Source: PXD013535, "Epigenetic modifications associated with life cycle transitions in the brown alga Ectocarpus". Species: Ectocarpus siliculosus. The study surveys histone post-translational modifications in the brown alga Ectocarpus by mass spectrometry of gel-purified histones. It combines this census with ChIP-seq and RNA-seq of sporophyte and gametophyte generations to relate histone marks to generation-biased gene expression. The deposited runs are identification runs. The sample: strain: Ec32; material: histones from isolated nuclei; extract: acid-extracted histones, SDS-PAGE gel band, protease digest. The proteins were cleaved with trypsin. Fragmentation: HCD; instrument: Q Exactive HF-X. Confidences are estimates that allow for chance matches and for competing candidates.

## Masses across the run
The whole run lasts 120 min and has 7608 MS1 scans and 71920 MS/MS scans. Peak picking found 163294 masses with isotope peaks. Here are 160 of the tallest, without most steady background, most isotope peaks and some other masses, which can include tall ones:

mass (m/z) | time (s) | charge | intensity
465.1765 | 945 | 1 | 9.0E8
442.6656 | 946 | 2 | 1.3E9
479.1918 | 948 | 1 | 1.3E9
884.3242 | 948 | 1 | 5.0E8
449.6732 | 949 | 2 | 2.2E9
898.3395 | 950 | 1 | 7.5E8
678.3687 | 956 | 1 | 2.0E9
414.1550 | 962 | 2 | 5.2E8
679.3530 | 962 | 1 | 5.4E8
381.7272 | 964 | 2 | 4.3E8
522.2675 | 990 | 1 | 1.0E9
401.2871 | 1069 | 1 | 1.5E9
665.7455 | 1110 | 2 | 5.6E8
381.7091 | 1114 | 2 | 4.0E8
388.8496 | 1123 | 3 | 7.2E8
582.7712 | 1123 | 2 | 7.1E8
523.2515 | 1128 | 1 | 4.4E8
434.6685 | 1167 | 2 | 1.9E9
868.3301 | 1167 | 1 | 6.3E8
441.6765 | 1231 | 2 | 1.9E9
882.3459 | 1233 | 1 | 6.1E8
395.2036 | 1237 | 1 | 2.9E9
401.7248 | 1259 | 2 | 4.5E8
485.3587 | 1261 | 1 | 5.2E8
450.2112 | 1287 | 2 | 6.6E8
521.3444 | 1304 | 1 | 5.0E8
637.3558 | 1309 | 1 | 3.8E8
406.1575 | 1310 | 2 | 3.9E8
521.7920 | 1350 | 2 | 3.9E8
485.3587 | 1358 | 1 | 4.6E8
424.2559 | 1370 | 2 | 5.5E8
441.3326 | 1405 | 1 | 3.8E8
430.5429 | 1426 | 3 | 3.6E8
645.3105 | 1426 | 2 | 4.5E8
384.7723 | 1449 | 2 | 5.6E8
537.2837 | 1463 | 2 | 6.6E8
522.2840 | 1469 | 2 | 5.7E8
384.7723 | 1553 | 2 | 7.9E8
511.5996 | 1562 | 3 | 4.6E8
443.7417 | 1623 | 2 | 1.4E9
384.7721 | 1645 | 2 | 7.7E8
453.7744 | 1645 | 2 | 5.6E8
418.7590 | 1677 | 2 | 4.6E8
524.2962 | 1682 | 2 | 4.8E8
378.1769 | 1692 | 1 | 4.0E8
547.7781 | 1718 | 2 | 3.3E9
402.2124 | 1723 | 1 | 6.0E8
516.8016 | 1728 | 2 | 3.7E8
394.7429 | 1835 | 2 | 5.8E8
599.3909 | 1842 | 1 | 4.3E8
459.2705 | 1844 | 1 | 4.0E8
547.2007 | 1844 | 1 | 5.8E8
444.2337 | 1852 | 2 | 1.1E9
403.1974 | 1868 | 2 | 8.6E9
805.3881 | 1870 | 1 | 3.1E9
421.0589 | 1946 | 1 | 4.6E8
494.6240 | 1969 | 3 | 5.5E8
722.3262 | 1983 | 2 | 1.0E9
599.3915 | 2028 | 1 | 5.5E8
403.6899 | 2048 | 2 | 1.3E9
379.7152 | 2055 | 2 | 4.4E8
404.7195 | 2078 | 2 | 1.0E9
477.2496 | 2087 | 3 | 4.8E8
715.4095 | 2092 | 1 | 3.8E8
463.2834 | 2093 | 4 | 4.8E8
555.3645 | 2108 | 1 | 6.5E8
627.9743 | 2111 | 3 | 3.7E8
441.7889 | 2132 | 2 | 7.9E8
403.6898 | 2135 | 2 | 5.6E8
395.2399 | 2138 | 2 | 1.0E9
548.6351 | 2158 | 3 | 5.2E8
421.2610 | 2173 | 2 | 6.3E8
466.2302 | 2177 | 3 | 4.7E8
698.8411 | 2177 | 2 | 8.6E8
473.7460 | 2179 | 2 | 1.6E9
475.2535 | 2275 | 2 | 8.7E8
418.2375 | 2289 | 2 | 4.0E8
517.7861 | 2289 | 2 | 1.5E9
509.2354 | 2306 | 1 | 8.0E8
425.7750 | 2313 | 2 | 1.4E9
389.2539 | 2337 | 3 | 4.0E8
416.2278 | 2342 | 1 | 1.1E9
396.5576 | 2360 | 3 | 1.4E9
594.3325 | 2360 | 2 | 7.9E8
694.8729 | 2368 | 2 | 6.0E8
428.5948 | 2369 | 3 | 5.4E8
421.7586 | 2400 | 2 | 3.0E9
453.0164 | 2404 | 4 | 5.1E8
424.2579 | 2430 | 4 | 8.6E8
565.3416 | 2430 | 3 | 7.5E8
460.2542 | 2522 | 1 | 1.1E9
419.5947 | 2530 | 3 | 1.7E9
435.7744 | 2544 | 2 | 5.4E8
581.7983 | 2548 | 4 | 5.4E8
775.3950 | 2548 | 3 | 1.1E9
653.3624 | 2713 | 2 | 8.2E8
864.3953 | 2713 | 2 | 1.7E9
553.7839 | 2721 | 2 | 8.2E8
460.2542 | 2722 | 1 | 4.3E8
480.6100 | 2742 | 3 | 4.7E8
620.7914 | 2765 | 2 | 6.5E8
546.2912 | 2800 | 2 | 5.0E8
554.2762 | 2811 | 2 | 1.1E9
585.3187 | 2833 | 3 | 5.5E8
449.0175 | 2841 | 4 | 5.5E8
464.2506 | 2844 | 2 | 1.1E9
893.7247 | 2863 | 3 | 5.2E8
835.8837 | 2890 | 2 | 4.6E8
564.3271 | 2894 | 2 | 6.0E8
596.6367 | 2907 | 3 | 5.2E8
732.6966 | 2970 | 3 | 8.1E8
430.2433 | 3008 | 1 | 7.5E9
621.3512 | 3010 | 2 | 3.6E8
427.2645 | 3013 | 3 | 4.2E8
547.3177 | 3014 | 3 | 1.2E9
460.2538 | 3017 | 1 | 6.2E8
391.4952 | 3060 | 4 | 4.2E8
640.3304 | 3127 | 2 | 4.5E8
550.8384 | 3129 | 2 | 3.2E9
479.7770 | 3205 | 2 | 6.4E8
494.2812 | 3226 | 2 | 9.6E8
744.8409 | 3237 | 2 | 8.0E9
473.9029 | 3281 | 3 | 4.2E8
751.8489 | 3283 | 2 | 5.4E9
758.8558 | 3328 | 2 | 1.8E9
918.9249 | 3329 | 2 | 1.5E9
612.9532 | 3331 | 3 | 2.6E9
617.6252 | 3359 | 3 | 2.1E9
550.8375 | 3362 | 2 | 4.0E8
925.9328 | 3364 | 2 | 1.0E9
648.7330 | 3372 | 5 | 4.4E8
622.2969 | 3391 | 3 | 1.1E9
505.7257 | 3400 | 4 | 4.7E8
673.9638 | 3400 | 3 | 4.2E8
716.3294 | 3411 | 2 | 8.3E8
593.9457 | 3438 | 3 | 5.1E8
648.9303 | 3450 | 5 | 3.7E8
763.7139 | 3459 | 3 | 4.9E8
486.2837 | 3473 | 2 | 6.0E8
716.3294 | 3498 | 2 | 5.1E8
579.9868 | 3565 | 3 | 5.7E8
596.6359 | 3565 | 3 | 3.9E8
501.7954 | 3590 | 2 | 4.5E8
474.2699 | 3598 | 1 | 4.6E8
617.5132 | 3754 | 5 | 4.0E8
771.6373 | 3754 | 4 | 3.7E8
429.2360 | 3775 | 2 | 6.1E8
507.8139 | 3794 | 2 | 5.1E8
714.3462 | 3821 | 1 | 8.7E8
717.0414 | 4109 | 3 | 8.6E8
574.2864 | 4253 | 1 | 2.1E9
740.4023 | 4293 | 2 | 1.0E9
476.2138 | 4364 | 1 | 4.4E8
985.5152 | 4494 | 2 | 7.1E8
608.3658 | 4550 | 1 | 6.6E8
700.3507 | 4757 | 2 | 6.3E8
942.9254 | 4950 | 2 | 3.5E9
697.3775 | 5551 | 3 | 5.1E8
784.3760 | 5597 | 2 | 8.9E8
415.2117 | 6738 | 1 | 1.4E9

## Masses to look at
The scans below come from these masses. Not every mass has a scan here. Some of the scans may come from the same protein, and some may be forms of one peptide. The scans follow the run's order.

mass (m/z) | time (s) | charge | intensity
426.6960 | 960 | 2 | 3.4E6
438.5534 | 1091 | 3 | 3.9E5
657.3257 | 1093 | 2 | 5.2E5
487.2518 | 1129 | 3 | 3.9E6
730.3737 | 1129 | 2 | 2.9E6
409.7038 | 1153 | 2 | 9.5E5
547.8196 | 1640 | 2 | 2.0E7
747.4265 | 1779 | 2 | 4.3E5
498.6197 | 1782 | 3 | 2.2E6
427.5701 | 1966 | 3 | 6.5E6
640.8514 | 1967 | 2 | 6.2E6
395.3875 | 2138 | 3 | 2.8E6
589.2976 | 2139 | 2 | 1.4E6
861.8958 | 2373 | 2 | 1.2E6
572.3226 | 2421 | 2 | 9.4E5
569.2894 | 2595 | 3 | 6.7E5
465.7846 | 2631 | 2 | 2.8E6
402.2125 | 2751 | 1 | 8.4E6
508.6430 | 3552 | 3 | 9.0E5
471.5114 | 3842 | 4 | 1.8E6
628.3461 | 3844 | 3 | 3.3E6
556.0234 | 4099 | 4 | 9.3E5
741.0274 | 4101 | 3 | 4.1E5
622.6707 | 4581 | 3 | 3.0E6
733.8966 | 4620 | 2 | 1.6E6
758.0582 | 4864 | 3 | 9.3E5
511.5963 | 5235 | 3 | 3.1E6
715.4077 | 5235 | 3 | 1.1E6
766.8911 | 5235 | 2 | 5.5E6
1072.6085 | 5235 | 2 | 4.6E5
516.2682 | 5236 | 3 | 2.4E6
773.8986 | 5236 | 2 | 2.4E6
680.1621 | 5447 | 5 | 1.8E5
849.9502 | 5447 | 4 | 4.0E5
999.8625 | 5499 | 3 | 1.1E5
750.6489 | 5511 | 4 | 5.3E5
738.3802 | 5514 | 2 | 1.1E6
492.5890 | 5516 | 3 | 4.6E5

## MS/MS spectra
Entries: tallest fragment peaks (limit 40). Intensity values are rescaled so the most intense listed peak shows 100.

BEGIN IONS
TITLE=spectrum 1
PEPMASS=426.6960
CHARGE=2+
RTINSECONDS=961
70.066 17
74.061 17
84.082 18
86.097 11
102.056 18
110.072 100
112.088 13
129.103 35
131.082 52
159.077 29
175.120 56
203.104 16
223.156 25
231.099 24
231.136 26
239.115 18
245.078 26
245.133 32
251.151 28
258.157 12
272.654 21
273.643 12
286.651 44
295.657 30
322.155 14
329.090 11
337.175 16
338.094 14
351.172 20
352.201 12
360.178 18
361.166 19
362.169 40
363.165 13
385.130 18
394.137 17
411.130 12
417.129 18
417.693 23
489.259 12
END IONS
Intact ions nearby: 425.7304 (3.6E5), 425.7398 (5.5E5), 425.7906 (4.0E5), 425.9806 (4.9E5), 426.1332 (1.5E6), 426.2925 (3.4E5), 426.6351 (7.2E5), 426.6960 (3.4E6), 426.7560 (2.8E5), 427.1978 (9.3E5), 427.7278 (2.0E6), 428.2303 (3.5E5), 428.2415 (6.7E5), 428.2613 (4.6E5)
Peak assignments:
mz,ion
74.061,imm T
86.097,imm L/I
102.056,imm E
110.072,imm H
203.104,internal TE-CO
223.156,a2
231.099,internal TE
239.115,internal TH
245.078,y2-H2O
245.133,b4 2+
251.151,b2
286.651,b5-H2O 2+
295.657,b5 2+
351.172,b6-H2O 2+
352.201,b3
360.178,b6 2+
417.693,precursor-H2O 2+
489.259,b4
Likeliest peptide: HLTHTED
Estimated confidence: medium

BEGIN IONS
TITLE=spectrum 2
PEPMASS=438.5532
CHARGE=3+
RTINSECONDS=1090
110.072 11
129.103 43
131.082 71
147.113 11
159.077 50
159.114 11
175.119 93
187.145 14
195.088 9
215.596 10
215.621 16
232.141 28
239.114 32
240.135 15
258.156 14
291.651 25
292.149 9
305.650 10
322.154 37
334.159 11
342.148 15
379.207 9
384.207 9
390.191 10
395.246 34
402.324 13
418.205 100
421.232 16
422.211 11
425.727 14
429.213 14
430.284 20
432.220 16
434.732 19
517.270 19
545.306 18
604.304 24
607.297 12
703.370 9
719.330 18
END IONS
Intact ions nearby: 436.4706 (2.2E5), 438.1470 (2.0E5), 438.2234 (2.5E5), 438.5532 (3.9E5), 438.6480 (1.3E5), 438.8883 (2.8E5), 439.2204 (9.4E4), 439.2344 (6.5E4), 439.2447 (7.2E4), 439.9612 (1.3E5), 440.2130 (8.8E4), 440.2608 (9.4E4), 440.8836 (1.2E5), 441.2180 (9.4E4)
Peak assignments:
mz,ion
110.072,imm H
175.119,y1
232.141,y2
239.114,b2
390.191,b7-H2O 2+
418.205,y4
517.270,y5
604.304,y6
719.330,y7
Likeliest peptide: THEKVDSVGEGR
Estimated confidence: high

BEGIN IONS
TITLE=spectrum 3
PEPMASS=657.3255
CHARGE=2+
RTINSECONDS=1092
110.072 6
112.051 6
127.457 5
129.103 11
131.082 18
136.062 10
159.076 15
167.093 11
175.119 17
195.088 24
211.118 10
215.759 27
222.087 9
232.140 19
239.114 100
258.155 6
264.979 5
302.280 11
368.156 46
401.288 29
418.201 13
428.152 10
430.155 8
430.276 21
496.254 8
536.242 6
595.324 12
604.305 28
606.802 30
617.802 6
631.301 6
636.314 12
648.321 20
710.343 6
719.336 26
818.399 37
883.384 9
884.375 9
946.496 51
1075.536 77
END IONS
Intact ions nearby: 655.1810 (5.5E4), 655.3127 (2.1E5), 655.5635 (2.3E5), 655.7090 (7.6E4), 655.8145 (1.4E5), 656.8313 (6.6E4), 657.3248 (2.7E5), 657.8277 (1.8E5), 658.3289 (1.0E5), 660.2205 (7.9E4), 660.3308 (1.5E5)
Same neutral mass as scan 2, at another charge and at about the same time. Shared peaks include that scan's b2, y1, y2, y4, y6 and y7.
Peak assignments:
mz,ion
110.072,imm H
175.119,y1
211.118,a2
232.140,y2
239.114,b2
368.156,b3
418.201,y4
496.254,b4
595.324,b5
604.305,y6
606.802,y11 2+
648.321,precursor-H2O 2+
710.343,b6
719.336,y7
818.399,y8
946.496,y9
1075.536,y10
Likeliest peptide: THEKVDSVGEGR
Estimated confidence: high

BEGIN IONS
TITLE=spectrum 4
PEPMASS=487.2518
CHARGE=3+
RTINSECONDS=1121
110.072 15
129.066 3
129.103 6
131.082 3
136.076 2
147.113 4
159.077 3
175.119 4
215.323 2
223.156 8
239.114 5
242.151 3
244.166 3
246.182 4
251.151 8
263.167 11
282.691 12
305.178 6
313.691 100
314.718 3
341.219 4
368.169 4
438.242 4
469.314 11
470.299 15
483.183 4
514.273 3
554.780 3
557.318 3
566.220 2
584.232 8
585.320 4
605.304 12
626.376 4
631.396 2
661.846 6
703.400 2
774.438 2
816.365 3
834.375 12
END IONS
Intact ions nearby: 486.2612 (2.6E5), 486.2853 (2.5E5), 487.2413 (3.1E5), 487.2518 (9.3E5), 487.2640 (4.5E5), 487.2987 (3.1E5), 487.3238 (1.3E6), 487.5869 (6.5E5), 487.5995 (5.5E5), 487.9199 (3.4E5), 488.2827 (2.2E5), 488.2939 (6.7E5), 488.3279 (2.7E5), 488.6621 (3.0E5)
Peak assignments:
mz,ion
110.072,imm H
223.156,a2
239.114,internal TH
251.151,b2
305.178,y5-NH3 2+
313.691,y5 2+
483.183,internal HTED
554.780,y9 2+
605.304,y10 2+
626.376,y5
661.846,y11 2+
816.365,b7-H2O
834.375,b7
Likeliest peptide: HLTHTEDPRRPT
Estimated confidence: fairly high

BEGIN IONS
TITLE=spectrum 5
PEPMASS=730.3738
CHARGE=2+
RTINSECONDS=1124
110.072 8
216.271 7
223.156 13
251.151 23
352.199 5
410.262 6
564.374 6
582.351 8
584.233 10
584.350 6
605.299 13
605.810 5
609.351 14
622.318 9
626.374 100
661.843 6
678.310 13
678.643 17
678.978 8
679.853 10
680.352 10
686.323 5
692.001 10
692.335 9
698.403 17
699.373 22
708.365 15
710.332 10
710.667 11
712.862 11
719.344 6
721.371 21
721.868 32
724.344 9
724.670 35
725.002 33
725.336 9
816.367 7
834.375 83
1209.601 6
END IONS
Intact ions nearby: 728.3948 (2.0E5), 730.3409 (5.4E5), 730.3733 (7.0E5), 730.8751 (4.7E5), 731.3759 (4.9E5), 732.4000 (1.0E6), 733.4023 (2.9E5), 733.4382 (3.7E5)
The same neutral mass as scan 4, at another charge and at about the same time. The peaks in common include scan 4's b2, b7, y5, y10 2+ and y11 2+.
Peak assignments:
mz,ion
110.072,imm H
223.156,a2
251.151,b2
352.199,b3
410.262,internal PRR
605.299,y10 2+
609.351,y5-NH3
622.318,b10 2+
626.374,y5
661.843,y11 2+
719.344,b6
721.371,precursor-H2O 2+
721.868,precursor-NH3 2+
816.367,b7-H2O
834.375,b7
1209.601,y10
Likeliest peptide: HLTHTEDPRRPT
Estimated confidence: high

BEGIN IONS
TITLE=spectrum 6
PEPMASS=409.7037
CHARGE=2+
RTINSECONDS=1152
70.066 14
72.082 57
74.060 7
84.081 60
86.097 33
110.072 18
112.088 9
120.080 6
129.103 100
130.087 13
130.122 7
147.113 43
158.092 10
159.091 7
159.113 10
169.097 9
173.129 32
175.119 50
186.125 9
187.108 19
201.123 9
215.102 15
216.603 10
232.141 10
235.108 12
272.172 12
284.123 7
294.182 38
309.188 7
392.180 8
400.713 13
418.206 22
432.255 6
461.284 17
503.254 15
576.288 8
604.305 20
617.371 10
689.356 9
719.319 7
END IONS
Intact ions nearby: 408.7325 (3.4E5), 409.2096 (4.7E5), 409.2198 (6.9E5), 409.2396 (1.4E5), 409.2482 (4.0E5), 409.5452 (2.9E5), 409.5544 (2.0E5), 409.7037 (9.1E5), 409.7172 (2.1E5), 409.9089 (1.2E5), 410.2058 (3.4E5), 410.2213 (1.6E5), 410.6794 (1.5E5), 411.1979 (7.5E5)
Against scan 3, the neutral mass is about 495.24 Da lighter. The peaks in common include that scan's y1, y2, y4 and y6. Shifted by that mass: scan 3's b6 to 215.102 (b2 here).
Peak assignments:
mz,ion
72.082,imm V
112.088,imm R-NH3
158.092,y1-NH3
175.119,y1
187.108,a2
215.102,b2
232.141,y2
284.123,b3-H2O
418.206,y4
604.305,y6
Likeliest peptide: VDSVGEGR
Estimated confidence: high

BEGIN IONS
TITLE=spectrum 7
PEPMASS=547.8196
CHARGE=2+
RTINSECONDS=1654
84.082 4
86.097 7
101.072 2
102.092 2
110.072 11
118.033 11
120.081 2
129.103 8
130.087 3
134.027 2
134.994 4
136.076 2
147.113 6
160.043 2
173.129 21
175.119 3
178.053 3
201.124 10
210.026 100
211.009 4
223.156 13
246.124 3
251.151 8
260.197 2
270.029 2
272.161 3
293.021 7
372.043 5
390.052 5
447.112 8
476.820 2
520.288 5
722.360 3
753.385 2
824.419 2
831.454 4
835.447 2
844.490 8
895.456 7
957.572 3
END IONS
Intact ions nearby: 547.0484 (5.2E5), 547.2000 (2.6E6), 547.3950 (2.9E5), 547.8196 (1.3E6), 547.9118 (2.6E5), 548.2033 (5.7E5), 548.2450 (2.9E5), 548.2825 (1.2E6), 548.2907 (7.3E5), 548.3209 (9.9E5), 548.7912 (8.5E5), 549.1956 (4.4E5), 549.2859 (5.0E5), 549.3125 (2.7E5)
Peak assignments:
mz,ion
84.082,imm K-NH3
86.097,imm L/I
101.072,imm Q
110.072,imm H
129.103,y1-H2O
130.087,y1-NH3
147.113,y1
223.156,a2
251.151,b2
260.197,y2
722.360,b6
835.447,b7
844.490,y7
957.572,y8
Likeliest peptide: HITQNQLLK
Estimated confidence: high

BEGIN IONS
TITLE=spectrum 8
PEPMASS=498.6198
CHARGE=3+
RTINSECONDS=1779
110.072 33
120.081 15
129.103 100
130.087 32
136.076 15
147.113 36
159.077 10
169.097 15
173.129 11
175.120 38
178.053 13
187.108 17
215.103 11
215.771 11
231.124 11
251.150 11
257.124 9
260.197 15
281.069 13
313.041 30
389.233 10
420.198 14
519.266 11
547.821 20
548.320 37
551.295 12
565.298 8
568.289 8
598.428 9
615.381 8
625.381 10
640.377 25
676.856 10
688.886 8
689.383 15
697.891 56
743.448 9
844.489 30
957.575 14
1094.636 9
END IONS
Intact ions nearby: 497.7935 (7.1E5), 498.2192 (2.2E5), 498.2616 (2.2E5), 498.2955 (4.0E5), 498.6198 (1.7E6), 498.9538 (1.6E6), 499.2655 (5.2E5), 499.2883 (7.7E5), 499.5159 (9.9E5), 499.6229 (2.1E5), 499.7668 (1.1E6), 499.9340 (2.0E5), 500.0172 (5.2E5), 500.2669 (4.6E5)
Against scan 7, this peptide measures about 399.21 Da heavier. Recurring here: that scan's y1, y2, y7 and y8.
Peak assignments:
mz,ion
110.072,imm H
129.103,y1-H2O
130.087,y1-NH3
147.113,y1
187.108,a2
215.103,b2
251.150,internal HI
260.197,y2
519.266,b5-H2O
547.821,y9 2+
615.381,y5
640.377,y11 2+
688.886,y12-H2O 2+
689.383,y12-NH3 2+
697.891,y12 2+
743.448,y6
844.489,y7
957.575,y8
1094.636,y9
Likeliest peptide: VDGKHITQNQLLK
Estimated confidence: high

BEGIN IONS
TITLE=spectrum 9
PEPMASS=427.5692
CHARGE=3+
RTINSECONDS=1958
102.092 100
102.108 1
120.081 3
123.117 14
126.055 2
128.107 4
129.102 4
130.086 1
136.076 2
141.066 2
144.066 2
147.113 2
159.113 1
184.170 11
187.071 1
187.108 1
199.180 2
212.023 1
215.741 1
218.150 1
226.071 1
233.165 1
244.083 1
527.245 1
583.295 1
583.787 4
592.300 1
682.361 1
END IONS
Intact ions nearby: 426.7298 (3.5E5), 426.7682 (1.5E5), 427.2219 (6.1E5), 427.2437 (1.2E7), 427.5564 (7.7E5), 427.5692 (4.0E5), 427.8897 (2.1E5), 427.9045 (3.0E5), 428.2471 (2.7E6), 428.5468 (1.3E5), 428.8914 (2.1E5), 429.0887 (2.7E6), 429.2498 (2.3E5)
Peak assignments:
mz,ion
129.102,y1-H2O
130.086,y1-NH3
147.113,y1
187.071,b2
218.150,y2
583.295,y6
682.361,y7
Likeliest peptide: ADSVLLVGHGNAK
Estimated confidence: fairly high

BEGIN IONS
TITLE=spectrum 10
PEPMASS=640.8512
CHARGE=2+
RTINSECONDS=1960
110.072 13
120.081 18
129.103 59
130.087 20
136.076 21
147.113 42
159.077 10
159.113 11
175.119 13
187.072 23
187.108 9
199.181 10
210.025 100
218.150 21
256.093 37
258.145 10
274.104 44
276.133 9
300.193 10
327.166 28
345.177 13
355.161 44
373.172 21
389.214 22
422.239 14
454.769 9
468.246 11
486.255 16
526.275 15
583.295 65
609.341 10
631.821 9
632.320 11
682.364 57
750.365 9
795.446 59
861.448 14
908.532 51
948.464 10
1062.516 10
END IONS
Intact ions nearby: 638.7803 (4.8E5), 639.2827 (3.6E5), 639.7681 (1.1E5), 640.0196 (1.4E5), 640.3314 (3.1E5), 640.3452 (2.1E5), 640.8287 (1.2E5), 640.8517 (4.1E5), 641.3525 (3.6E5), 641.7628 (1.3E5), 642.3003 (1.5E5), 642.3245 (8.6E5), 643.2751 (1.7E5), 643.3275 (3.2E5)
Same neutral mass as scan 9, in a different charge state and at about the same time. Shared peaks include scan 9's b2, y1, y2, y6 and y7.
Peak assignments:
mz,ion
110.072,imm H
129.103,y1-H2O
130.087,y1-NH3
147.113,y1
159.077,a2
159.113,internal SV-CO
187.072,b2
187.108,internal SV
218.150,y2
256.093,b3-H2O
274.104,b3
300.193,internal SVL
345.177,a4
355.161,b4-H2O
373.172,b4
389.214,y4
454.769,y9 2+
468.246,b5-H2O
486.255,b5
526.275,y5
583.295,y6
682.364,y7
795.446,y8
908.532,y9
Likeliest peptide: ADSVLLVGHGNAK
Estimated confidence: high

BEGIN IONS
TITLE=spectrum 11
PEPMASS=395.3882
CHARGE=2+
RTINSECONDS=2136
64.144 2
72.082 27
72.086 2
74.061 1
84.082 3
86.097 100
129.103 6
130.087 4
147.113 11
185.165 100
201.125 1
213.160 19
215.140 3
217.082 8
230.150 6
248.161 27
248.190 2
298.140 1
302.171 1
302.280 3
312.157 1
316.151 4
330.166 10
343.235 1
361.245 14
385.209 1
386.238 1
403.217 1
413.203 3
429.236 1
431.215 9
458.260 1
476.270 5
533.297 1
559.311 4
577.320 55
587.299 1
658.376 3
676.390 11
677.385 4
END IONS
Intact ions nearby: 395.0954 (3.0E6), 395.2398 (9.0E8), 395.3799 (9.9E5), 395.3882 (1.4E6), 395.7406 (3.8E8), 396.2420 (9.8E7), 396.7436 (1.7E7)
Peak assignments: none made
Likeliest peptide: no confident match

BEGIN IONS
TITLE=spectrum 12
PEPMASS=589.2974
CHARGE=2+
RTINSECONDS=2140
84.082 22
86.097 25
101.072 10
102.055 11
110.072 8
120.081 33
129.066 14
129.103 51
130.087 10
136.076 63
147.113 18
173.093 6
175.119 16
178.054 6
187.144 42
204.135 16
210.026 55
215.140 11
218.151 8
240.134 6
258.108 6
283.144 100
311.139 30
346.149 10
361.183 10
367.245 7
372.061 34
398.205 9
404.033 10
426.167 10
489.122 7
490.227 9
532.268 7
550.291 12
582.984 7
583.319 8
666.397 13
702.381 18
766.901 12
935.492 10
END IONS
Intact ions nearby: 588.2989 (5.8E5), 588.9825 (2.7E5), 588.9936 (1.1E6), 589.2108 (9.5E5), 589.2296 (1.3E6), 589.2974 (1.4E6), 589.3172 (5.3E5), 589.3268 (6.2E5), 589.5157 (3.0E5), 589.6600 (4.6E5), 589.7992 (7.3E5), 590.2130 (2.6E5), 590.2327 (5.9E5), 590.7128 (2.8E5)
Peak assignments:
mz,ion
84.082,imm K-NH3
86.097,imm L/I
101.072,a2
102.055,imm E
129.066,b2
129.103,y1-H2O
130.087,y1-NH3
147.113,y1
258.108,b3
311.139,b4-H2O
Likeliest peptide: GAEATC(cam)SQLLK
Estimated confidence: low

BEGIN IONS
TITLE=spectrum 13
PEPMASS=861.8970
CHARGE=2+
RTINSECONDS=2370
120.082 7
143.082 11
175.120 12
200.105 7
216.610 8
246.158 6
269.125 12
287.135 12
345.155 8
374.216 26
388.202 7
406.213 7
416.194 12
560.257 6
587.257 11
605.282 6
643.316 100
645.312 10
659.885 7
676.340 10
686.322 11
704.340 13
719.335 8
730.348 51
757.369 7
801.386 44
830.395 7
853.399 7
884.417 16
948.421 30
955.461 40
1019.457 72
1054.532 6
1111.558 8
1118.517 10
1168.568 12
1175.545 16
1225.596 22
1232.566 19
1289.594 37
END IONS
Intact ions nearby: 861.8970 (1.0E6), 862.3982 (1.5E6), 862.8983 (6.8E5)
Peak assignments:
mz,ion
120.082,imm F
143.082,b2
175.120,y1
200.105,b3
246.158,y2
269.125,b4-H2O
287.135,b4
374.216,y3
416.194,b5-H2O
587.257,b8-H2O
643.316,y6
676.340,a9
686.322,b9-H2O
704.340,b9
730.348,y7
757.369,b10-H2O
801.386,y8
884.417,y9-CH4SO
948.421,y9
955.461,y10-CH4SO
1019.457,y10
1054.532,y11-CH4SO
1118.517,y11
1168.568,y13-CH4SO
1175.545,y12
1225.596,y14-CH4SO
1232.566,y13
1289.594,y14
Likeliest peptide: AAGSFGGGVAM(ox)ASPGDQAR
Estimated confidence: high

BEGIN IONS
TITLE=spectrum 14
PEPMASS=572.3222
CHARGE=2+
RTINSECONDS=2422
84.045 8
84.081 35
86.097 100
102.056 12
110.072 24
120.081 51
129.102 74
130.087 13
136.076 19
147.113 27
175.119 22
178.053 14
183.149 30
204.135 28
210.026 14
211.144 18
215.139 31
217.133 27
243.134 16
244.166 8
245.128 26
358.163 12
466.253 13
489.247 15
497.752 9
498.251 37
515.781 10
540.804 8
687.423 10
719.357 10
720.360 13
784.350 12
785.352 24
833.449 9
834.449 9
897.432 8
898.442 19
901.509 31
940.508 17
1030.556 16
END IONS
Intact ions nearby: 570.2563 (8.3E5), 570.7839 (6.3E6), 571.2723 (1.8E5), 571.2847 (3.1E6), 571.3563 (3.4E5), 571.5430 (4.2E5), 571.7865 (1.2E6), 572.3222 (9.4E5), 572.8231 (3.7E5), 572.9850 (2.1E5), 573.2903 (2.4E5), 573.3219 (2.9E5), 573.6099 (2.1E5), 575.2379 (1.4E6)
Peak assignments:
mz,ion
84.045,imm E-H2O
84.081,imm K-NH3
86.097,imm L/I
102.056,imm E
129.102,y1-H2O
130.087,y1-NH3
147.113,y1
204.135,y2
215.139,a2
243.134,b2
358.163,b3
515.781,y9 2+
687.423,y6
901.509,y8
940.508,b8
1030.556,y9
Likeliest peptide: IEDVLRVDGK
Estimated confidence: high

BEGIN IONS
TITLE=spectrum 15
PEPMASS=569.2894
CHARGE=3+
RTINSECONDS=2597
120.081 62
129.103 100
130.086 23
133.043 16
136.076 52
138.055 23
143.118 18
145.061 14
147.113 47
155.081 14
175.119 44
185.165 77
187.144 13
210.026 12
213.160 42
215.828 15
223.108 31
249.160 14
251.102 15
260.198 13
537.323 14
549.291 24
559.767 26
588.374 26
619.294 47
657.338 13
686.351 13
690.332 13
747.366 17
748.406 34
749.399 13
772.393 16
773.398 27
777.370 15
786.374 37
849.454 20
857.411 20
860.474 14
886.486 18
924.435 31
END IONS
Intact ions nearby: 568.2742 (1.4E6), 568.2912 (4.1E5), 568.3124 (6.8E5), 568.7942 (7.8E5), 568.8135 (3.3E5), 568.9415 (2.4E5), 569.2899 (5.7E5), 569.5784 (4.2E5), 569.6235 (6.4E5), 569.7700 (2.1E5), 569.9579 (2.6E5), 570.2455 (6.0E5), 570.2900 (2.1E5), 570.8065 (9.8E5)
Peak assignments:
mz,ion
129.103,y1-H2O
130.086,y1-NH3
133.043,imm C(cam)
145.061,b2
147.113,y1
187.144,y3 2+
260.198,y2
588.374,y5
657.338,b7
748.406,y6
772.393,y14-H2O 2+
786.374,b8
849.454,y7
857.411,b9
Likeliest peptide: SGDLRGAEATC(cam)SQLLK
Estimated confidence: high

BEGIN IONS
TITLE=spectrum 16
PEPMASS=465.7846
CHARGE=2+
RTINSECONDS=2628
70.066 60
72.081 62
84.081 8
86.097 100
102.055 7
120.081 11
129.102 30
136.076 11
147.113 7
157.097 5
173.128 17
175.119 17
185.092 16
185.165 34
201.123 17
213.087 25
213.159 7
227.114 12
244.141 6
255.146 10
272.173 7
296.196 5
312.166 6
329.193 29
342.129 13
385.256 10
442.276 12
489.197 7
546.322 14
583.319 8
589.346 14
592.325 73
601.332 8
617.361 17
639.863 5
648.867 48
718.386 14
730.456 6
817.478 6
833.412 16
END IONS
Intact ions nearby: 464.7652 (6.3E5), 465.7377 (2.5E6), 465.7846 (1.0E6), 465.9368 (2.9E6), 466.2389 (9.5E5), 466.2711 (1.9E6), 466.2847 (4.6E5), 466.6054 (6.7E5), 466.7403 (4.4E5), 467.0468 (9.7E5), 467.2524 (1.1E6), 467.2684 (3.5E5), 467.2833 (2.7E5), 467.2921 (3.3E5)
Peak assignments:
mz,ion
84.081,imm K-NH3
86.097,imm L/I
129.102,y1-H2O
147.113,y1
173.128,a2
201.123,b2
296.196,b3-H2O
546.322,y5
617.361,y6
817.478,y8
Likeliest peptide: LSLAASQLK
Estimated confidence: high

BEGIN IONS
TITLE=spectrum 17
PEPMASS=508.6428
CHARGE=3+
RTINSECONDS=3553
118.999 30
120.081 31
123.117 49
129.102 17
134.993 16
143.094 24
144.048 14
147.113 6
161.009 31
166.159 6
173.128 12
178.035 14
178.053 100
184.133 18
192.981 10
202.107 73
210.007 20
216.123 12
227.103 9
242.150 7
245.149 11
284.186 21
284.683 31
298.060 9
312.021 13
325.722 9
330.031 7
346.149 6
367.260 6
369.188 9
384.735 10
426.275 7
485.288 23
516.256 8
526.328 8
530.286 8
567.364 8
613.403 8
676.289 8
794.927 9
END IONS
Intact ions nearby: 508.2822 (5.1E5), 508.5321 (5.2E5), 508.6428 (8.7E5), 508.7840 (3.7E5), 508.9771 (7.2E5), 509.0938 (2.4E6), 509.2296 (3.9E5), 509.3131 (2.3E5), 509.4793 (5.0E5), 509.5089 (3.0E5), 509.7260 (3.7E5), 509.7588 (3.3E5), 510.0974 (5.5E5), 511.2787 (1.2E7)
Peak assignments:
mz,ion
129.102,a2
147.113,y1
242.150,y4-NH3 2+
613.403,y5
Likeliest peptide: VGNVDVTLILQKPK
Estimated confidence: low

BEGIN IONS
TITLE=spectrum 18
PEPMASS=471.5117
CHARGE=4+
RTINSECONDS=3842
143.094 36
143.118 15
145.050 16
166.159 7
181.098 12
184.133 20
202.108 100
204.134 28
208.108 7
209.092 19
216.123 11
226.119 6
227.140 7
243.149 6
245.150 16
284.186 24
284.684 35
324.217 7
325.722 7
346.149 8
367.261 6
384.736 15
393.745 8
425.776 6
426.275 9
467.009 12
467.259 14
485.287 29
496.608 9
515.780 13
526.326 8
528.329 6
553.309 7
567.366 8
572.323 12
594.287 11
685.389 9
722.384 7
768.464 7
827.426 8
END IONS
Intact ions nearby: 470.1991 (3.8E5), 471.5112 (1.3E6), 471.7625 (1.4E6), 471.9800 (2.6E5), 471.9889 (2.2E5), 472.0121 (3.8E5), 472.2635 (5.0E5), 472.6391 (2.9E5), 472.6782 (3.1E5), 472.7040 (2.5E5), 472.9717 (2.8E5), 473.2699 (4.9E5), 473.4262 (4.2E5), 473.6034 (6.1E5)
Peak assignments:
mz,ion
204.134,y2
208.108,b2-H2O
209.092,b2-NH3
226.119,b2
384.736,y7-H2O 2+
393.745,y7 2+
467.009,precursor-H2O 4+
467.259,precursor-NH3 4+
496.608,y13 3+
515.780,y9 2+
553.309,y15 3+
572.323,y10 2+
594.287,b6-H2O
722.384,b7-H2O
Likeliest peptide: QPGLTDKIEDVLRVDGK
Estimated confidence: fairly high

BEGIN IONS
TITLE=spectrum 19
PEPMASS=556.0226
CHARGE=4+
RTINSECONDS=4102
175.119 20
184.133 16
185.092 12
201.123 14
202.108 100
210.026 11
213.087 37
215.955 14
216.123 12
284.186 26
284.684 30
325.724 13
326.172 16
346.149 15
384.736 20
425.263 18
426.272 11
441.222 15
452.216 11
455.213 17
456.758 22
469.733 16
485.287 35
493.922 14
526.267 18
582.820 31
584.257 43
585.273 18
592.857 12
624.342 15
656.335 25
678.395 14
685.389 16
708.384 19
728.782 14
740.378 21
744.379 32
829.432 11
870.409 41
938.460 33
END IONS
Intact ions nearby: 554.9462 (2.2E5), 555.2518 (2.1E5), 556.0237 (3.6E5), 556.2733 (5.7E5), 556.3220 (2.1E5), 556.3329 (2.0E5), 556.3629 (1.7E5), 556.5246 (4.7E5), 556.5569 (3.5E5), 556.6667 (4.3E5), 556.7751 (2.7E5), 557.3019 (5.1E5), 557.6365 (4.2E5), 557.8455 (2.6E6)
Peak assignments:
mz,ion
175.119,y1
326.172,internal PDL
425.263,y3
441.222,y7 2+
455.213,internal PDLE
469.733,y8 2+
493.922,y13 3+
582.820,y10 2+
584.257,internal PDLEE
656.335,y11 2+
708.384,y13-CH4SO 2+
740.378,y13 2+
744.379,y6
938.460,y8
Likeliest peptide: SAPDLEEPAM(ox)LIGHGFDIHR
Estimated confidence: fairly high

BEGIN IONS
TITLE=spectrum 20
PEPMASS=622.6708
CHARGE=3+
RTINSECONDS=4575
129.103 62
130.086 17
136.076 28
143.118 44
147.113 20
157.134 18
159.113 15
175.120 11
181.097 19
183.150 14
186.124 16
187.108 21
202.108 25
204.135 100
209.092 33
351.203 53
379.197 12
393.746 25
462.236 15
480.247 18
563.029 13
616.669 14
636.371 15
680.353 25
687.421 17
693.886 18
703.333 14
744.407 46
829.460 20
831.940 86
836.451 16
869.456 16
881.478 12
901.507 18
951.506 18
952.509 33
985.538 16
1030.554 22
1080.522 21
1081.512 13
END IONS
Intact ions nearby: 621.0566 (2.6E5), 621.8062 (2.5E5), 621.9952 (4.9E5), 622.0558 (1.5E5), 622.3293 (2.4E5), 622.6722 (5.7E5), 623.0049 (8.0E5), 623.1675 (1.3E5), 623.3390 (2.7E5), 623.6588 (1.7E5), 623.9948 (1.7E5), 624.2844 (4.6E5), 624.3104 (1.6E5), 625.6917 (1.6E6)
Relative to scan 18, the neutral mass is about 17.03 Da lighter. Recurring here: scan 18's y2 and y7 2+. Shifted by that mass: that scan's b2 to 209.092.
Peak assignments:
mz,ion
129.103,y1-H2O
130.086,y1-NH3
147.113,y1
181.097,a2
186.124,y2-H2O
187.108,y2-NH3
204.135,y2
209.092,b2
351.203,a4
379.197,b4
393.746,y7 2+
462.236,b5-H2O
480.247,b5
616.669,precursor-H2O 3+
636.371,y11 2+
687.421,y6
693.886,y12 2+
744.407,y13 2+
829.460,y15 2+
831.940,b15 2+
836.451,b8
901.507,y8
1030.554,y9
1080.522,b10
Likeliest peptide: (pyro)-QPGLTDKIEDVLRVDGK
Estimated confidence: high

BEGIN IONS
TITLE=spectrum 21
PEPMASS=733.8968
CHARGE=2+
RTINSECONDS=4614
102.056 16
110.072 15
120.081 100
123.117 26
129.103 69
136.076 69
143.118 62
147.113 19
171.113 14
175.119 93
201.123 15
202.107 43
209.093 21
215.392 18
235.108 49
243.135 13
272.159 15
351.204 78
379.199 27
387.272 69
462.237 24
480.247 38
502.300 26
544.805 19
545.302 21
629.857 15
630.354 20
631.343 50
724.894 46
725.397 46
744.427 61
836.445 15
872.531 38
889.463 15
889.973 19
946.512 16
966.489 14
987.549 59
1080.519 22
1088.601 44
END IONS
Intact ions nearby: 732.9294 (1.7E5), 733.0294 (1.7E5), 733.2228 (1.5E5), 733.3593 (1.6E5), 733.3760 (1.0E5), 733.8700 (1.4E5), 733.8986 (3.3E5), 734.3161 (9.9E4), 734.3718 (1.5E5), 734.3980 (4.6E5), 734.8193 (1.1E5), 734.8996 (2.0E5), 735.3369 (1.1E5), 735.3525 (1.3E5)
Compared with scan 20, the neutral mass is about 399.21 Da lighter. Recurring here: scan 20's b2, b4, b5, b8 and b10. Moved by the same mass, divided by the ion's charge: scan 20's y8 to 502.300 (y4 here), y9 to 631.343 (y5 here), y13 2+ to 544.805 (y9 2+ here), y15 2+ to 629.857 (y11 2+ here).
Peak assignments:
mz,ion
102.056,imm E
143.118,internal GL-CO
171.113,internal GL
175.119,y1
209.093,b2
243.135,internal IE
272.159,internal GLT
351.204,a4
379.199,b4
387.272,y3
462.237,b5-H2O
480.247,b5
502.300,y4
544.805,y9 2+
545.302,y9 2+ M+1
629.857,y11 2+
630.354,y11 2+ M+1
631.343,y5
724.894,precursor-H2O 2+
725.397,precursor-H2O 2+ M+1
744.427,y6
836.445,b8
872.531,y7
987.549,y8
1080.519,b10
1088.601,y9
Likeliest peptide: (pyro)-QPGLTDKIEDVLR
Estimated confidence: high

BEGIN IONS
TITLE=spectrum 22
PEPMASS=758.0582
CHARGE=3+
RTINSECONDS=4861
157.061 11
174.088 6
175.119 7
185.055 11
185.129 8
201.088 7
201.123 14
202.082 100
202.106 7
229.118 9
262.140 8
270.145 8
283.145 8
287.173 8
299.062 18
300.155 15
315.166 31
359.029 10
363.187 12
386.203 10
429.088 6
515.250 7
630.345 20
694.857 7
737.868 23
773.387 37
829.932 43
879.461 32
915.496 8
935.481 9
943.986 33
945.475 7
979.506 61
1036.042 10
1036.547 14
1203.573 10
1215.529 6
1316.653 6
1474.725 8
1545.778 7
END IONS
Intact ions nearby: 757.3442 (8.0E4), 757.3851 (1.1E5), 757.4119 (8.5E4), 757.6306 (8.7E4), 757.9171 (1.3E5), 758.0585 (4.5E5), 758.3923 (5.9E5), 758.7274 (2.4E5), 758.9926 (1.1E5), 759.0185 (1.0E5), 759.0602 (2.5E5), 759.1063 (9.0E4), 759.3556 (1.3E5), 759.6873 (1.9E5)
Peak assignments:
mz,ion
174.088,a2
185.055,b2-NH3
185.129,internal IA
201.088,internal AE
201.123,internal EV-CO
202.082,b2
229.118,internal EV
262.140,y2
287.173,a3
300.155,internal AEV
315.166,b3
363.187,y3
386.203,b4
515.250,b5
630.345,y6
737.868,y13 2+
773.387,y14 2+
829.932,y15 2+
879.461,y16 2+
935.481,y17-NH3 2+
943.986,y17 2+
979.506,y18 2+
1036.042,y19 2+
1036.547,y19 2+ M+1
1203.573,y10
1316.653,y11
1474.725,y13
1545.778,y14
Likeliest peptide: SNIAEVLASALC(cam)ERQPGLTDK
Estimated confidence: high

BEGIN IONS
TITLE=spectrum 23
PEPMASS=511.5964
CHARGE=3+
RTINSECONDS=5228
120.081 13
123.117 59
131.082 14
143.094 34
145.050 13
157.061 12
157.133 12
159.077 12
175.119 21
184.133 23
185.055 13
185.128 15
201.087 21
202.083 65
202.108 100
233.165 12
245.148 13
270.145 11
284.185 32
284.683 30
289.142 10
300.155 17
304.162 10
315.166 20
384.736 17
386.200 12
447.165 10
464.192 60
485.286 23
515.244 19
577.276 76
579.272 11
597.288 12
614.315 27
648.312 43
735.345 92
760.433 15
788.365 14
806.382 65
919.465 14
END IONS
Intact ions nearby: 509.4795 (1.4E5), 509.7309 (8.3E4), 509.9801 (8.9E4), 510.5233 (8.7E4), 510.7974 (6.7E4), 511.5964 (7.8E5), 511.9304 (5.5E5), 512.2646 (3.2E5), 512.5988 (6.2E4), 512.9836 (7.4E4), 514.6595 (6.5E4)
Relative to scan 22, this peptide measures about 739.39 Da lighter. Recurring here: scan 22's b2, b3, b4 and b5. Moved by the same mass: that scan's y10 to 464.192 (y3 here), y11 to 577.276 (y4 here), y13 to 735.345 (y6 here), y14 to 806.382 (y7 here).
Peak assignments:
mz,ion
131.082,internal AS-CO
157.133,internal IA-CO
159.077,internal AS
175.119,y1
185.055,b2-NH3
185.128,internal IA
201.087,internal AE
202.083,b2
289.142,y4 2+
300.155,internal AEV
304.162,y2
315.166,b3
386.200,b4
447.165,y3-NH3
464.192,y3
515.244,b5
577.276,y4
597.288,b6-NH3
614.315,b6
648.312,y5
735.345,y6
788.365,y7-H2O
806.382,y7
919.465,y8
Likeliest peptide: SNIAEVLASALC(cam)ER
Estimated confidence: high

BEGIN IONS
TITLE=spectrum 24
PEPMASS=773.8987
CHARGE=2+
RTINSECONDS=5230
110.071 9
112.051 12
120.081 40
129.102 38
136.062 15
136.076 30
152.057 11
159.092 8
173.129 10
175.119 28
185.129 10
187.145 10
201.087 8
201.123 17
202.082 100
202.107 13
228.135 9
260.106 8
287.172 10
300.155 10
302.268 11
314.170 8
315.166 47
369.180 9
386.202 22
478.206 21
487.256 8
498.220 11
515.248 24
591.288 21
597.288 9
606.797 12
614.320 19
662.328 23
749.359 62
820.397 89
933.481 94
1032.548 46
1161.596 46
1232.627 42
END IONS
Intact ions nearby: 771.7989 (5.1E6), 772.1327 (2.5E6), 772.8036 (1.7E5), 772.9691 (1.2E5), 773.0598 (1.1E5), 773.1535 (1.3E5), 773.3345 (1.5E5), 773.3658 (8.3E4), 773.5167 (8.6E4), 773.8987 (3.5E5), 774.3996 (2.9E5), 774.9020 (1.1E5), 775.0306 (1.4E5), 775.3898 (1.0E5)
Relative to scan 23, the neutral mass is about 14.02 Da heavier. The peaks in common include scan 23's b2, b3, b4 and b5. Shifted by that mass: scan 23's y3 to 478.206, y4 to 591.288, y5 to 662.328, y6 to 749.359, y7 to 820.397.
Peak assignments:
mz,ion
185.129,internal IA
201.087,internal AE
202.082,b2
228.135,internal NI
287.172,a3
300.155,internal AEV
314.170,internal IAE
315.166,b3
369.180,b4-NH3
386.202,b4
478.206,y3
498.220,b5-NH3
515.248,b5
591.288,y4
597.288,b6-NH3
662.328,y5
749.359,y6
820.397,y7
933.481,y8
1032.548,y9
1161.596,y10
1232.627,y11
Likeliest peptide: SNIAEVLASALC(cam)ER(me)
Estimated confidence: low
Lower-ranked matches: SNIAEVLASALC(cam)E(me)R (low)
These differ only in where the modification sits.

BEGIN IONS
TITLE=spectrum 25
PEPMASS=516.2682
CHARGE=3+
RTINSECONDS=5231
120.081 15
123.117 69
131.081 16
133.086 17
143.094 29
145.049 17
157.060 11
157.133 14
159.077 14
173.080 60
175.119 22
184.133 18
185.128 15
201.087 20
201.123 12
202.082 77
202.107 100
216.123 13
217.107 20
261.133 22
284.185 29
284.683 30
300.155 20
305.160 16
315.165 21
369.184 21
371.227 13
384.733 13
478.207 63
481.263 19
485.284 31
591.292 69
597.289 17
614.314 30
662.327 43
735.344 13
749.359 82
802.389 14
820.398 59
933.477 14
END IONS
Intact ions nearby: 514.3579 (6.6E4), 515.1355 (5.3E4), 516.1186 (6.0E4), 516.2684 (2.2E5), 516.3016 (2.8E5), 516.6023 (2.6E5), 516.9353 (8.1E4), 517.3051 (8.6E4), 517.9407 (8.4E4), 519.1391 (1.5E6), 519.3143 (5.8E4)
Compared with scan 23, the neutral mass is about 14.02 Da heavier. The peaks in common include scan 23's b2, b3 and b6. Shifted by that mass: scan 23's y3 to 478.207, y4 to 591.292, y5 to 662.327, y6 to 749.359, y7 to 820.398.
Peak assignments:
mz,ion
131.081,internal AS-CO
157.133,internal IA-CO
159.077,internal AS
185.128,internal IA
201.087,internal AE
202.082,b2
300.155,internal AEV
315.165,b3
371.227,internal VLAS
478.207,y3
591.292,y4
597.289,b6-NH3
614.314,b6
662.327,y5
749.359,y6
802.389,y7-H2O
820.398,y7
933.477,y8
Likeliest peptide: SNIAEVLASALC(cam)ER(me)
Estimated confidence: medium
Lower-ranked matches: SNIAEVLASALC(cam)E(me)R (very low)
These differ only in where the modification sits.

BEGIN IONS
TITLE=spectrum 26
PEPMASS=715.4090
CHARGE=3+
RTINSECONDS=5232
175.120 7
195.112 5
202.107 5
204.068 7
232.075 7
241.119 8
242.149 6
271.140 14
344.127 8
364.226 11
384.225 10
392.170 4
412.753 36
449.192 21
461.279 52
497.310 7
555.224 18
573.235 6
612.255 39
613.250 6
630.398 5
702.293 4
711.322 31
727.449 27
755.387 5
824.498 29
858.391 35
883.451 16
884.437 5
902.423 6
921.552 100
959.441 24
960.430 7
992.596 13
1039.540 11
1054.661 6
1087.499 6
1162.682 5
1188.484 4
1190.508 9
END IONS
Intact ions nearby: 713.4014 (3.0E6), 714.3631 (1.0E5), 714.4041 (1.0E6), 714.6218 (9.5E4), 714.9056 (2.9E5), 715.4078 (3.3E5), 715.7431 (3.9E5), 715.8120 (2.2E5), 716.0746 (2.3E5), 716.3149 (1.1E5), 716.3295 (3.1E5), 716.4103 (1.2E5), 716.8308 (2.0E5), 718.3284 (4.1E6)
Peak assignments:
mz,ion
175.120,y1
195.112,internal PP
242.149,internal QL
271.140,b3
364.226,y7 2+
384.225,b4
412.753,y8 2+
461.279,y9 2+
497.310,b5
630.398,y6
727.449,y7
755.387,b7
824.498,y8
883.451,b9
921.552,y9
992.596,y10
1039.540,b11
1162.682,y12
Likeliest peptide: AAQLLEEAGVGLAPPPALSAIR
Estimated confidence: high

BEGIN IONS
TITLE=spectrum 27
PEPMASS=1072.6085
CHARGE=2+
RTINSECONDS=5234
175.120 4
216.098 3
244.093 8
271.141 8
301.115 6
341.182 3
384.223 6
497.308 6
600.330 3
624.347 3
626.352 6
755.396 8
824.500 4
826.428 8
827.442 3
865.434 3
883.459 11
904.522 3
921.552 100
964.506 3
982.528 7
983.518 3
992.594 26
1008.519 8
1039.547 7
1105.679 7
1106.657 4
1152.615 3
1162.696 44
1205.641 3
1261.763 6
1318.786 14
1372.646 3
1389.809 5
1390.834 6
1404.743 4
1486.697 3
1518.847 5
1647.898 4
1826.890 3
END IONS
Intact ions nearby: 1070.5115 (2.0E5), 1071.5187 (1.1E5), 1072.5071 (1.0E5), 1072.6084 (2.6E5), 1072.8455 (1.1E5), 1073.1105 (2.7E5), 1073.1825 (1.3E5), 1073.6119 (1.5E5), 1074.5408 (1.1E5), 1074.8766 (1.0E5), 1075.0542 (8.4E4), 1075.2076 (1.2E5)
Same neutral mass as scan 26, in a different charge state and at about the same time. The peaks in common include scan 26's b7, b9, b11, y1, y8, y9, y10 and y12.
Peak assignments:
mz,ion
175.120,y1
271.141,b3
384.223,b4
497.308,b5
626.352,b6
755.396,b7
824.500,y8
826.428,b8
865.434,b9-H2O
883.459,b9
904.522,y9-NH3
921.552,y9
964.506,b10-H2O
982.528,b10
992.594,y10
1039.547,b11
1105.679,y11
1152.615,b12
1162.696,y12
1205.641,b13-H2O
1261.763,y13
1318.786,y14
1389.809,y15
1518.847,y16
1647.898,y17
Likeliest peptide: AAQLLEEAGVGLAPPPALSAIR
Estimated confidence: high

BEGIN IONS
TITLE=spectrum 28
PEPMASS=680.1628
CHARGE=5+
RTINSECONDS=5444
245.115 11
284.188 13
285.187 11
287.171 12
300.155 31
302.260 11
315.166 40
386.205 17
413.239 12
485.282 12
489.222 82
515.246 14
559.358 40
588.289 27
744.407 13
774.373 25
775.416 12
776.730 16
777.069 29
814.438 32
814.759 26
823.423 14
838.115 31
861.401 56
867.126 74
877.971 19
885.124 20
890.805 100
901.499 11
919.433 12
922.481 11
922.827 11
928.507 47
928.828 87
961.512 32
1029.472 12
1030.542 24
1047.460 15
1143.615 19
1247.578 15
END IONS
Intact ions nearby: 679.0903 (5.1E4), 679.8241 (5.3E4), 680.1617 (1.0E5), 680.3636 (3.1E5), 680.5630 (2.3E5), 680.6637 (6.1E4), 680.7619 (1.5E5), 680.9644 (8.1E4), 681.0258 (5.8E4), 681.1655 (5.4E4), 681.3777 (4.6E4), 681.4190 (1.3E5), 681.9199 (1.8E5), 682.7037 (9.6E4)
Compared with scan 22, this peptide measures about 1124.62 Da heavier. Recurring here: scan 22's b3, b4 and b5.
Peak assignments:
mz,ion
287.171,a3
300.155,internal AEV
315.166,b3
386.205,b4
413.239,internal IAEV
515.246,b5
744.407,y13 2+
776.730,y20 3+
777.069,y20 3+ M+1
814.438,y21 3+
838.115,y22 3+
867.126,y23 3+
877.971,y16 2+
890.805,y24 3+
901.499,y8
928.507,y25 3+
961.512,y26 3+
1030.542,y9
1143.615,y10
Likeliest peptide: SNIAEVLASALC(cam)ERQPGLTDKIEDVLRVDGK
Estimated confidence: fairly high

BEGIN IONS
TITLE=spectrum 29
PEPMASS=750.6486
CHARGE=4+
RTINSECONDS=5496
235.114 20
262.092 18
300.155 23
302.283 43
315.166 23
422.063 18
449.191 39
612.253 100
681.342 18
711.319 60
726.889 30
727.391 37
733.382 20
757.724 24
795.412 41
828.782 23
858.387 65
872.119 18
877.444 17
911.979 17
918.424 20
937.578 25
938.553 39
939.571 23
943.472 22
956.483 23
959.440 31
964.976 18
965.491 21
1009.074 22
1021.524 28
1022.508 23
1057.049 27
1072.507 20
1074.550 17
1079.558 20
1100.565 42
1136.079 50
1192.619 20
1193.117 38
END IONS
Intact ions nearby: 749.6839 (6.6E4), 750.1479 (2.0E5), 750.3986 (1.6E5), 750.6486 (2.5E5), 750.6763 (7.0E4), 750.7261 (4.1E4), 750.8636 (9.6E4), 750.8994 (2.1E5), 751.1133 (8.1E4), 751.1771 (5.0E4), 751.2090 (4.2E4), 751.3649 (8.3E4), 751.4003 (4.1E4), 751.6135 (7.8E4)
Peak assignments:
mz,ion
315.166,b3
681.342,y17 3+
727.391,b7
733.382,y13-H2O 2+
757.724,y20 3+
795.412,y21 3+
956.483,y16-NH3 2+
964.976,y16 2+
1021.524,y17 2+
1057.049,y18 2+
1100.565,y19 2+
1136.079,y20 2+
1192.619,y21 2+
1193.117,y21 2+ M+1
Likeliest peptide: SNIAEVLASALC(cam)ERQPGLTDKIEDVLR picked at isotope +2
Estimated confidence: low

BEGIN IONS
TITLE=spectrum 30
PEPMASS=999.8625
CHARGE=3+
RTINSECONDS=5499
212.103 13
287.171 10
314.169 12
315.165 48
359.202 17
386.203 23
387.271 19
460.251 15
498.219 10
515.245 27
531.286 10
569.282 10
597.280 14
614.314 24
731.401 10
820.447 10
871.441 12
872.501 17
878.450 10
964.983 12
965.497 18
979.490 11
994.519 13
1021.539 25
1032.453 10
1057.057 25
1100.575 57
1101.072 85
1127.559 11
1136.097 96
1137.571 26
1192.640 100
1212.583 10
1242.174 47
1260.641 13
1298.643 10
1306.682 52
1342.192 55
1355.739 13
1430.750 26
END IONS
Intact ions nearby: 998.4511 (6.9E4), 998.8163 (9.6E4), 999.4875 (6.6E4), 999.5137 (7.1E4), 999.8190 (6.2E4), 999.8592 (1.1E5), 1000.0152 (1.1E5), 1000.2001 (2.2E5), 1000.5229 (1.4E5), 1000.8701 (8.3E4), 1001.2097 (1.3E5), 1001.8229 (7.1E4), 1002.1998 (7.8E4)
Relative to scan 28, the neutral mass is about 399.21 Da lighter. Shared peaks include scan 28's b3, b4 and b5.
Peak assignments:
mz,ion
287.171,a3
314.169,internal IAE
315.165,b3
386.203,b4
387.271,y3
498.219,b5-NH3
515.245,b5
597.280,b6-NH3
614.314,b6
820.447,y14 2+
964.983,y16 2+
1021.539,y17 2+
1057.057,y18 2+
1100.575,y19 2+
1101.072,y19 2+ M+1
1127.559,b21 2+
1136.097,y20 2+
1192.640,y21 2+
1212.583,b12-NH3
1242.174,y22 2+
1306.682,y23 2+
1342.192,y24 2+
1355.739,y12
Likeliest peptide: SNIAEVLASALC(cam)ERQPGLTDKIEDVLR
Estimated confidence: high

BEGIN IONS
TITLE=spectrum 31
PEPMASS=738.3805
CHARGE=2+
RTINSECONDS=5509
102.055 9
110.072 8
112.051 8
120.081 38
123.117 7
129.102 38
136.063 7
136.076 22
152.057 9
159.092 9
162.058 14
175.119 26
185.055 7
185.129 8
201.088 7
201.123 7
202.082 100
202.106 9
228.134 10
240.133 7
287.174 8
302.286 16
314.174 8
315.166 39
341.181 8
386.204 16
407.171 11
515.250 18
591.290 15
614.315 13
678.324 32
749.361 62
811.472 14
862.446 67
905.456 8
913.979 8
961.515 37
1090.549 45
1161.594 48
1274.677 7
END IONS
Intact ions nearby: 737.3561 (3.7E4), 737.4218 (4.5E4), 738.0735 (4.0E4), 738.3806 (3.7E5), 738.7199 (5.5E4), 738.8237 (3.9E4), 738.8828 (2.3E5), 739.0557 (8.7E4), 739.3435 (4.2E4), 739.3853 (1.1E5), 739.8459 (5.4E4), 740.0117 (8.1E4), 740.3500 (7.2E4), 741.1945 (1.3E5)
Against scan 23, the neutral mass is about 57.02 Da lighter. The peaks in common include scan 23's b2, b3, b4, b5, b6 and y1. Shifted by that mass: scan 23's y3 to 407.171, y5 to 591.290, y6 to 678.324, y7 to 749.361, y8 to 862.446.
Peak assignments:
mz,ion
102.055,imm E
175.119,y1
185.055,b2-NH3
185.129,internal IA
201.088,internal AE
202.082,b2
228.134,internal NI
287.174,a3
314.174,internal IAE
315.166,b3
386.204,b4
407.171,y3
515.250,b5
591.290,y5
614.315,b6
678.324,y6
749.361,y7
862.446,y8
961.515,y9
1090.549,y10
1161.594,y11
1274.677,y12
Likeliest peptide: SNIAEVLASALCER
Estimated confidence: high

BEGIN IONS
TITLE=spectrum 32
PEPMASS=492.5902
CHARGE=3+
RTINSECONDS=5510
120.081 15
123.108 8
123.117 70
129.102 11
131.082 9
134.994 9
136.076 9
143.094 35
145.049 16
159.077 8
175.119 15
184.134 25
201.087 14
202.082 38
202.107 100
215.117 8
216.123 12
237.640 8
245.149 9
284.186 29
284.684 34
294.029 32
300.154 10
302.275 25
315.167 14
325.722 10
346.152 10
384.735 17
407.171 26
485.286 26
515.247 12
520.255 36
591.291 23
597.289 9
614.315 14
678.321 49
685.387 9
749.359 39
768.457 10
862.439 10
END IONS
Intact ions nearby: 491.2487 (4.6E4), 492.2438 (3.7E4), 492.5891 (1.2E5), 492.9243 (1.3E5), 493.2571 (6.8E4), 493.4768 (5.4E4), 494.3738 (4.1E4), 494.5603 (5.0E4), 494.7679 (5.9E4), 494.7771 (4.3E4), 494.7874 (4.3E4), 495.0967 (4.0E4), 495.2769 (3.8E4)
The same neutral mass as scan 31, at another charge and at about the same time. Recurring here: that scan's b5, b6, y1, y3, y5, y6, y7 and y8.
Peak assignments:
mz,ion
175.119,y1
202.082,b2
300.154,internal AEV
315.167,b3
407.171,y3
515.247,b5
520.255,y4
591.291,y5
597.289,b6-NH3
614.315,b6
678.321,y6
749.359,y7
862.439,y8
Likeliest peptide: SNIAEVLASALCER
Estimated confidence: high

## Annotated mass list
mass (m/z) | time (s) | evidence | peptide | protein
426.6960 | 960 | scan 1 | HLTHTED (uncertain) | Uncharacterized protein (D8LE73), if the peptide is right
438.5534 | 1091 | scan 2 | THEKVDSVGEGR | MCS
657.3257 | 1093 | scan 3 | THEKVDSVGEGR | MCS
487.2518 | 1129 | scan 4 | HLTHTEDPRRPT | Uncharacterized protein (D8LE73)
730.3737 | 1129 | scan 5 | HLTHTEDPRRPT | Uncharacterized protein (D8LE73)
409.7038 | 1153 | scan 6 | VDSVGEGR | MCS
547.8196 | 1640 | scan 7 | HITQNQLLK | Uncharacterized protein (D8LE73)
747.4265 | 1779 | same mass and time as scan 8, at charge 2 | VDGKHITQNQLLK | Uncharacterized protein (D8LE73)
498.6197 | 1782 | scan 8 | VDGKHITQNQLLK | Uncharacterized protein (D8LE73)
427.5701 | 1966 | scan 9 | ADSVLLVGHGNAK | Uncharacterized protein (D8LE73)
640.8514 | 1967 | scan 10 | ADSVLLVGHGNAK | Uncharacterized protein (D8LE73)
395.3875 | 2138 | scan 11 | unknown | -
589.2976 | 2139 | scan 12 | GAEATC(cam)SQLLK (only a guess) | Uncharacterized protein (D8LD29), if the peptide is right
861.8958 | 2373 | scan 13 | AAGSFGGGVAM(ox)ASPGDQAR | Uncharacterized protein (D8LD29)
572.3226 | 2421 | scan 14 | IEDVLRVDGK | Uncharacterized protein (D8LE73)
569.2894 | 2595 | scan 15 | SGDLRGAEATC(cam)SQLLK | Uncharacterized protein (D8LD29)
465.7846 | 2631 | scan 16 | LSLAASQLK | Uncharacterized protein (D8LD29)
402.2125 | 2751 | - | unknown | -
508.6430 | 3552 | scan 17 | VGNVDVTLILQKPK (uncertain) | MCS, if the peptide is right
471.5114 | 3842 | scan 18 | QPGLTDKIEDVLRVDGK | Uncharacterized protein (D8LE73)
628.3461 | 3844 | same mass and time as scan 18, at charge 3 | QPGLTDKIEDVLRVDGK | Uncharacterized protein (D8LE73)
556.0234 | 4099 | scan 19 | SAPDLEEPAM(ox)LIGHGFDIHR | MCS
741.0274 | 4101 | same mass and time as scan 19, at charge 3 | SAPDLEEPAM(ox)LIGHGFDIHR | MCS
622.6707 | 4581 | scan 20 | (pyro)-QPGLTDKIEDVLRVDGK | Uncharacterized protein (D8LE73)
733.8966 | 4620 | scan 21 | (pyro)-QPGLTDKIEDVLR | Uncharacterized protein (D8LE73)
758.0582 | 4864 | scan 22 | SNIAEVLASALC(cam)ERQPGLTDK | Uncharacterized protein (D8LE73)
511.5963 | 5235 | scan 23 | SNIAEVLASALC(cam)ER | Uncharacterized protein (D8LE73)
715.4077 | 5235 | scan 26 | AAQLLEEAGVGLAPPPALSAIR | Uncharacterized protein (D8LD29)
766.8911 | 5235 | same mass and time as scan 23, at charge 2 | SNIAEVLASALC(cam)ER | Uncharacterized protein (D8LE73)
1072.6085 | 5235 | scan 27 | AAQLLEEAGVGLAPPPALSAIR | Uncharacterized protein (D8LD29)
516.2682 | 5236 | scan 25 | SNIAEVLASALC(cam)ER(me) (site uncertain) | Uncharacterized protein (D8LE73)
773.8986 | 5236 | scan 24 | SNIAEVLASALC(cam)ER(me) (site uncertain) | Uncharacterized protein (D8LE73)
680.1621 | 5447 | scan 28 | SNIAEVLASALC(cam)ERQPGLTDKIEDVLRVDGK | Uncharacterized protein (D8LE73)
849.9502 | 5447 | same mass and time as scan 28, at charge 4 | SNIAEVLASALC(cam)ERQPGLTDKIEDVLRVDGK | Uncharacterized protein (D8LE73)
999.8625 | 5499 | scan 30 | SNIAEVLASALC(cam)ERQPGLTDKIEDVLR | Uncharacterized protein (D8LE73)
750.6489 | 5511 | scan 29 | SNIAEVLASALC(cam)ERQPGLTDKIEDVLR picked at isotope +2 (uncertain) | Uncharacterized protein (D8LE73), if the peptide is right
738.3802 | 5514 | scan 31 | SNIAEVLASALCER | Uncharacterized protein (D8LE73)
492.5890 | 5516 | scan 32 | SNIAEVLASALCER | Uncharacterized protein (D8LE73)

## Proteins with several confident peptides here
- Scans 2, 3, 6 and 19: 3 peptides of 2-C-methyl-D-erythritol 2,4-cyclodiphosphate synthase (MCS, D7FSD9). These scans cover residues 2-21 and 143-154 of its 168 residues. Scan 17 may belong here too.
- Scans 4, 5, 7, 8, 9, 10, 14, 18, 20, 21, 22, 23, 24, 25, 28, 30, 31 and 32: 11 peptides of Uncharacterized protein (Esi_0013_0050, D8LE73). These scans cover residues 11-63 and 68-79 of its 79 residues. Scans 1 and 29 may belong here too.
- Scans 13, 15, 16, 26 and 27: 4 peptides of Uncharacterized protein (Esi_0113_0014, D8LD29). These scans cover residues 28-46 and 71-117 of its 438 residues. Scan 12 may belong here too.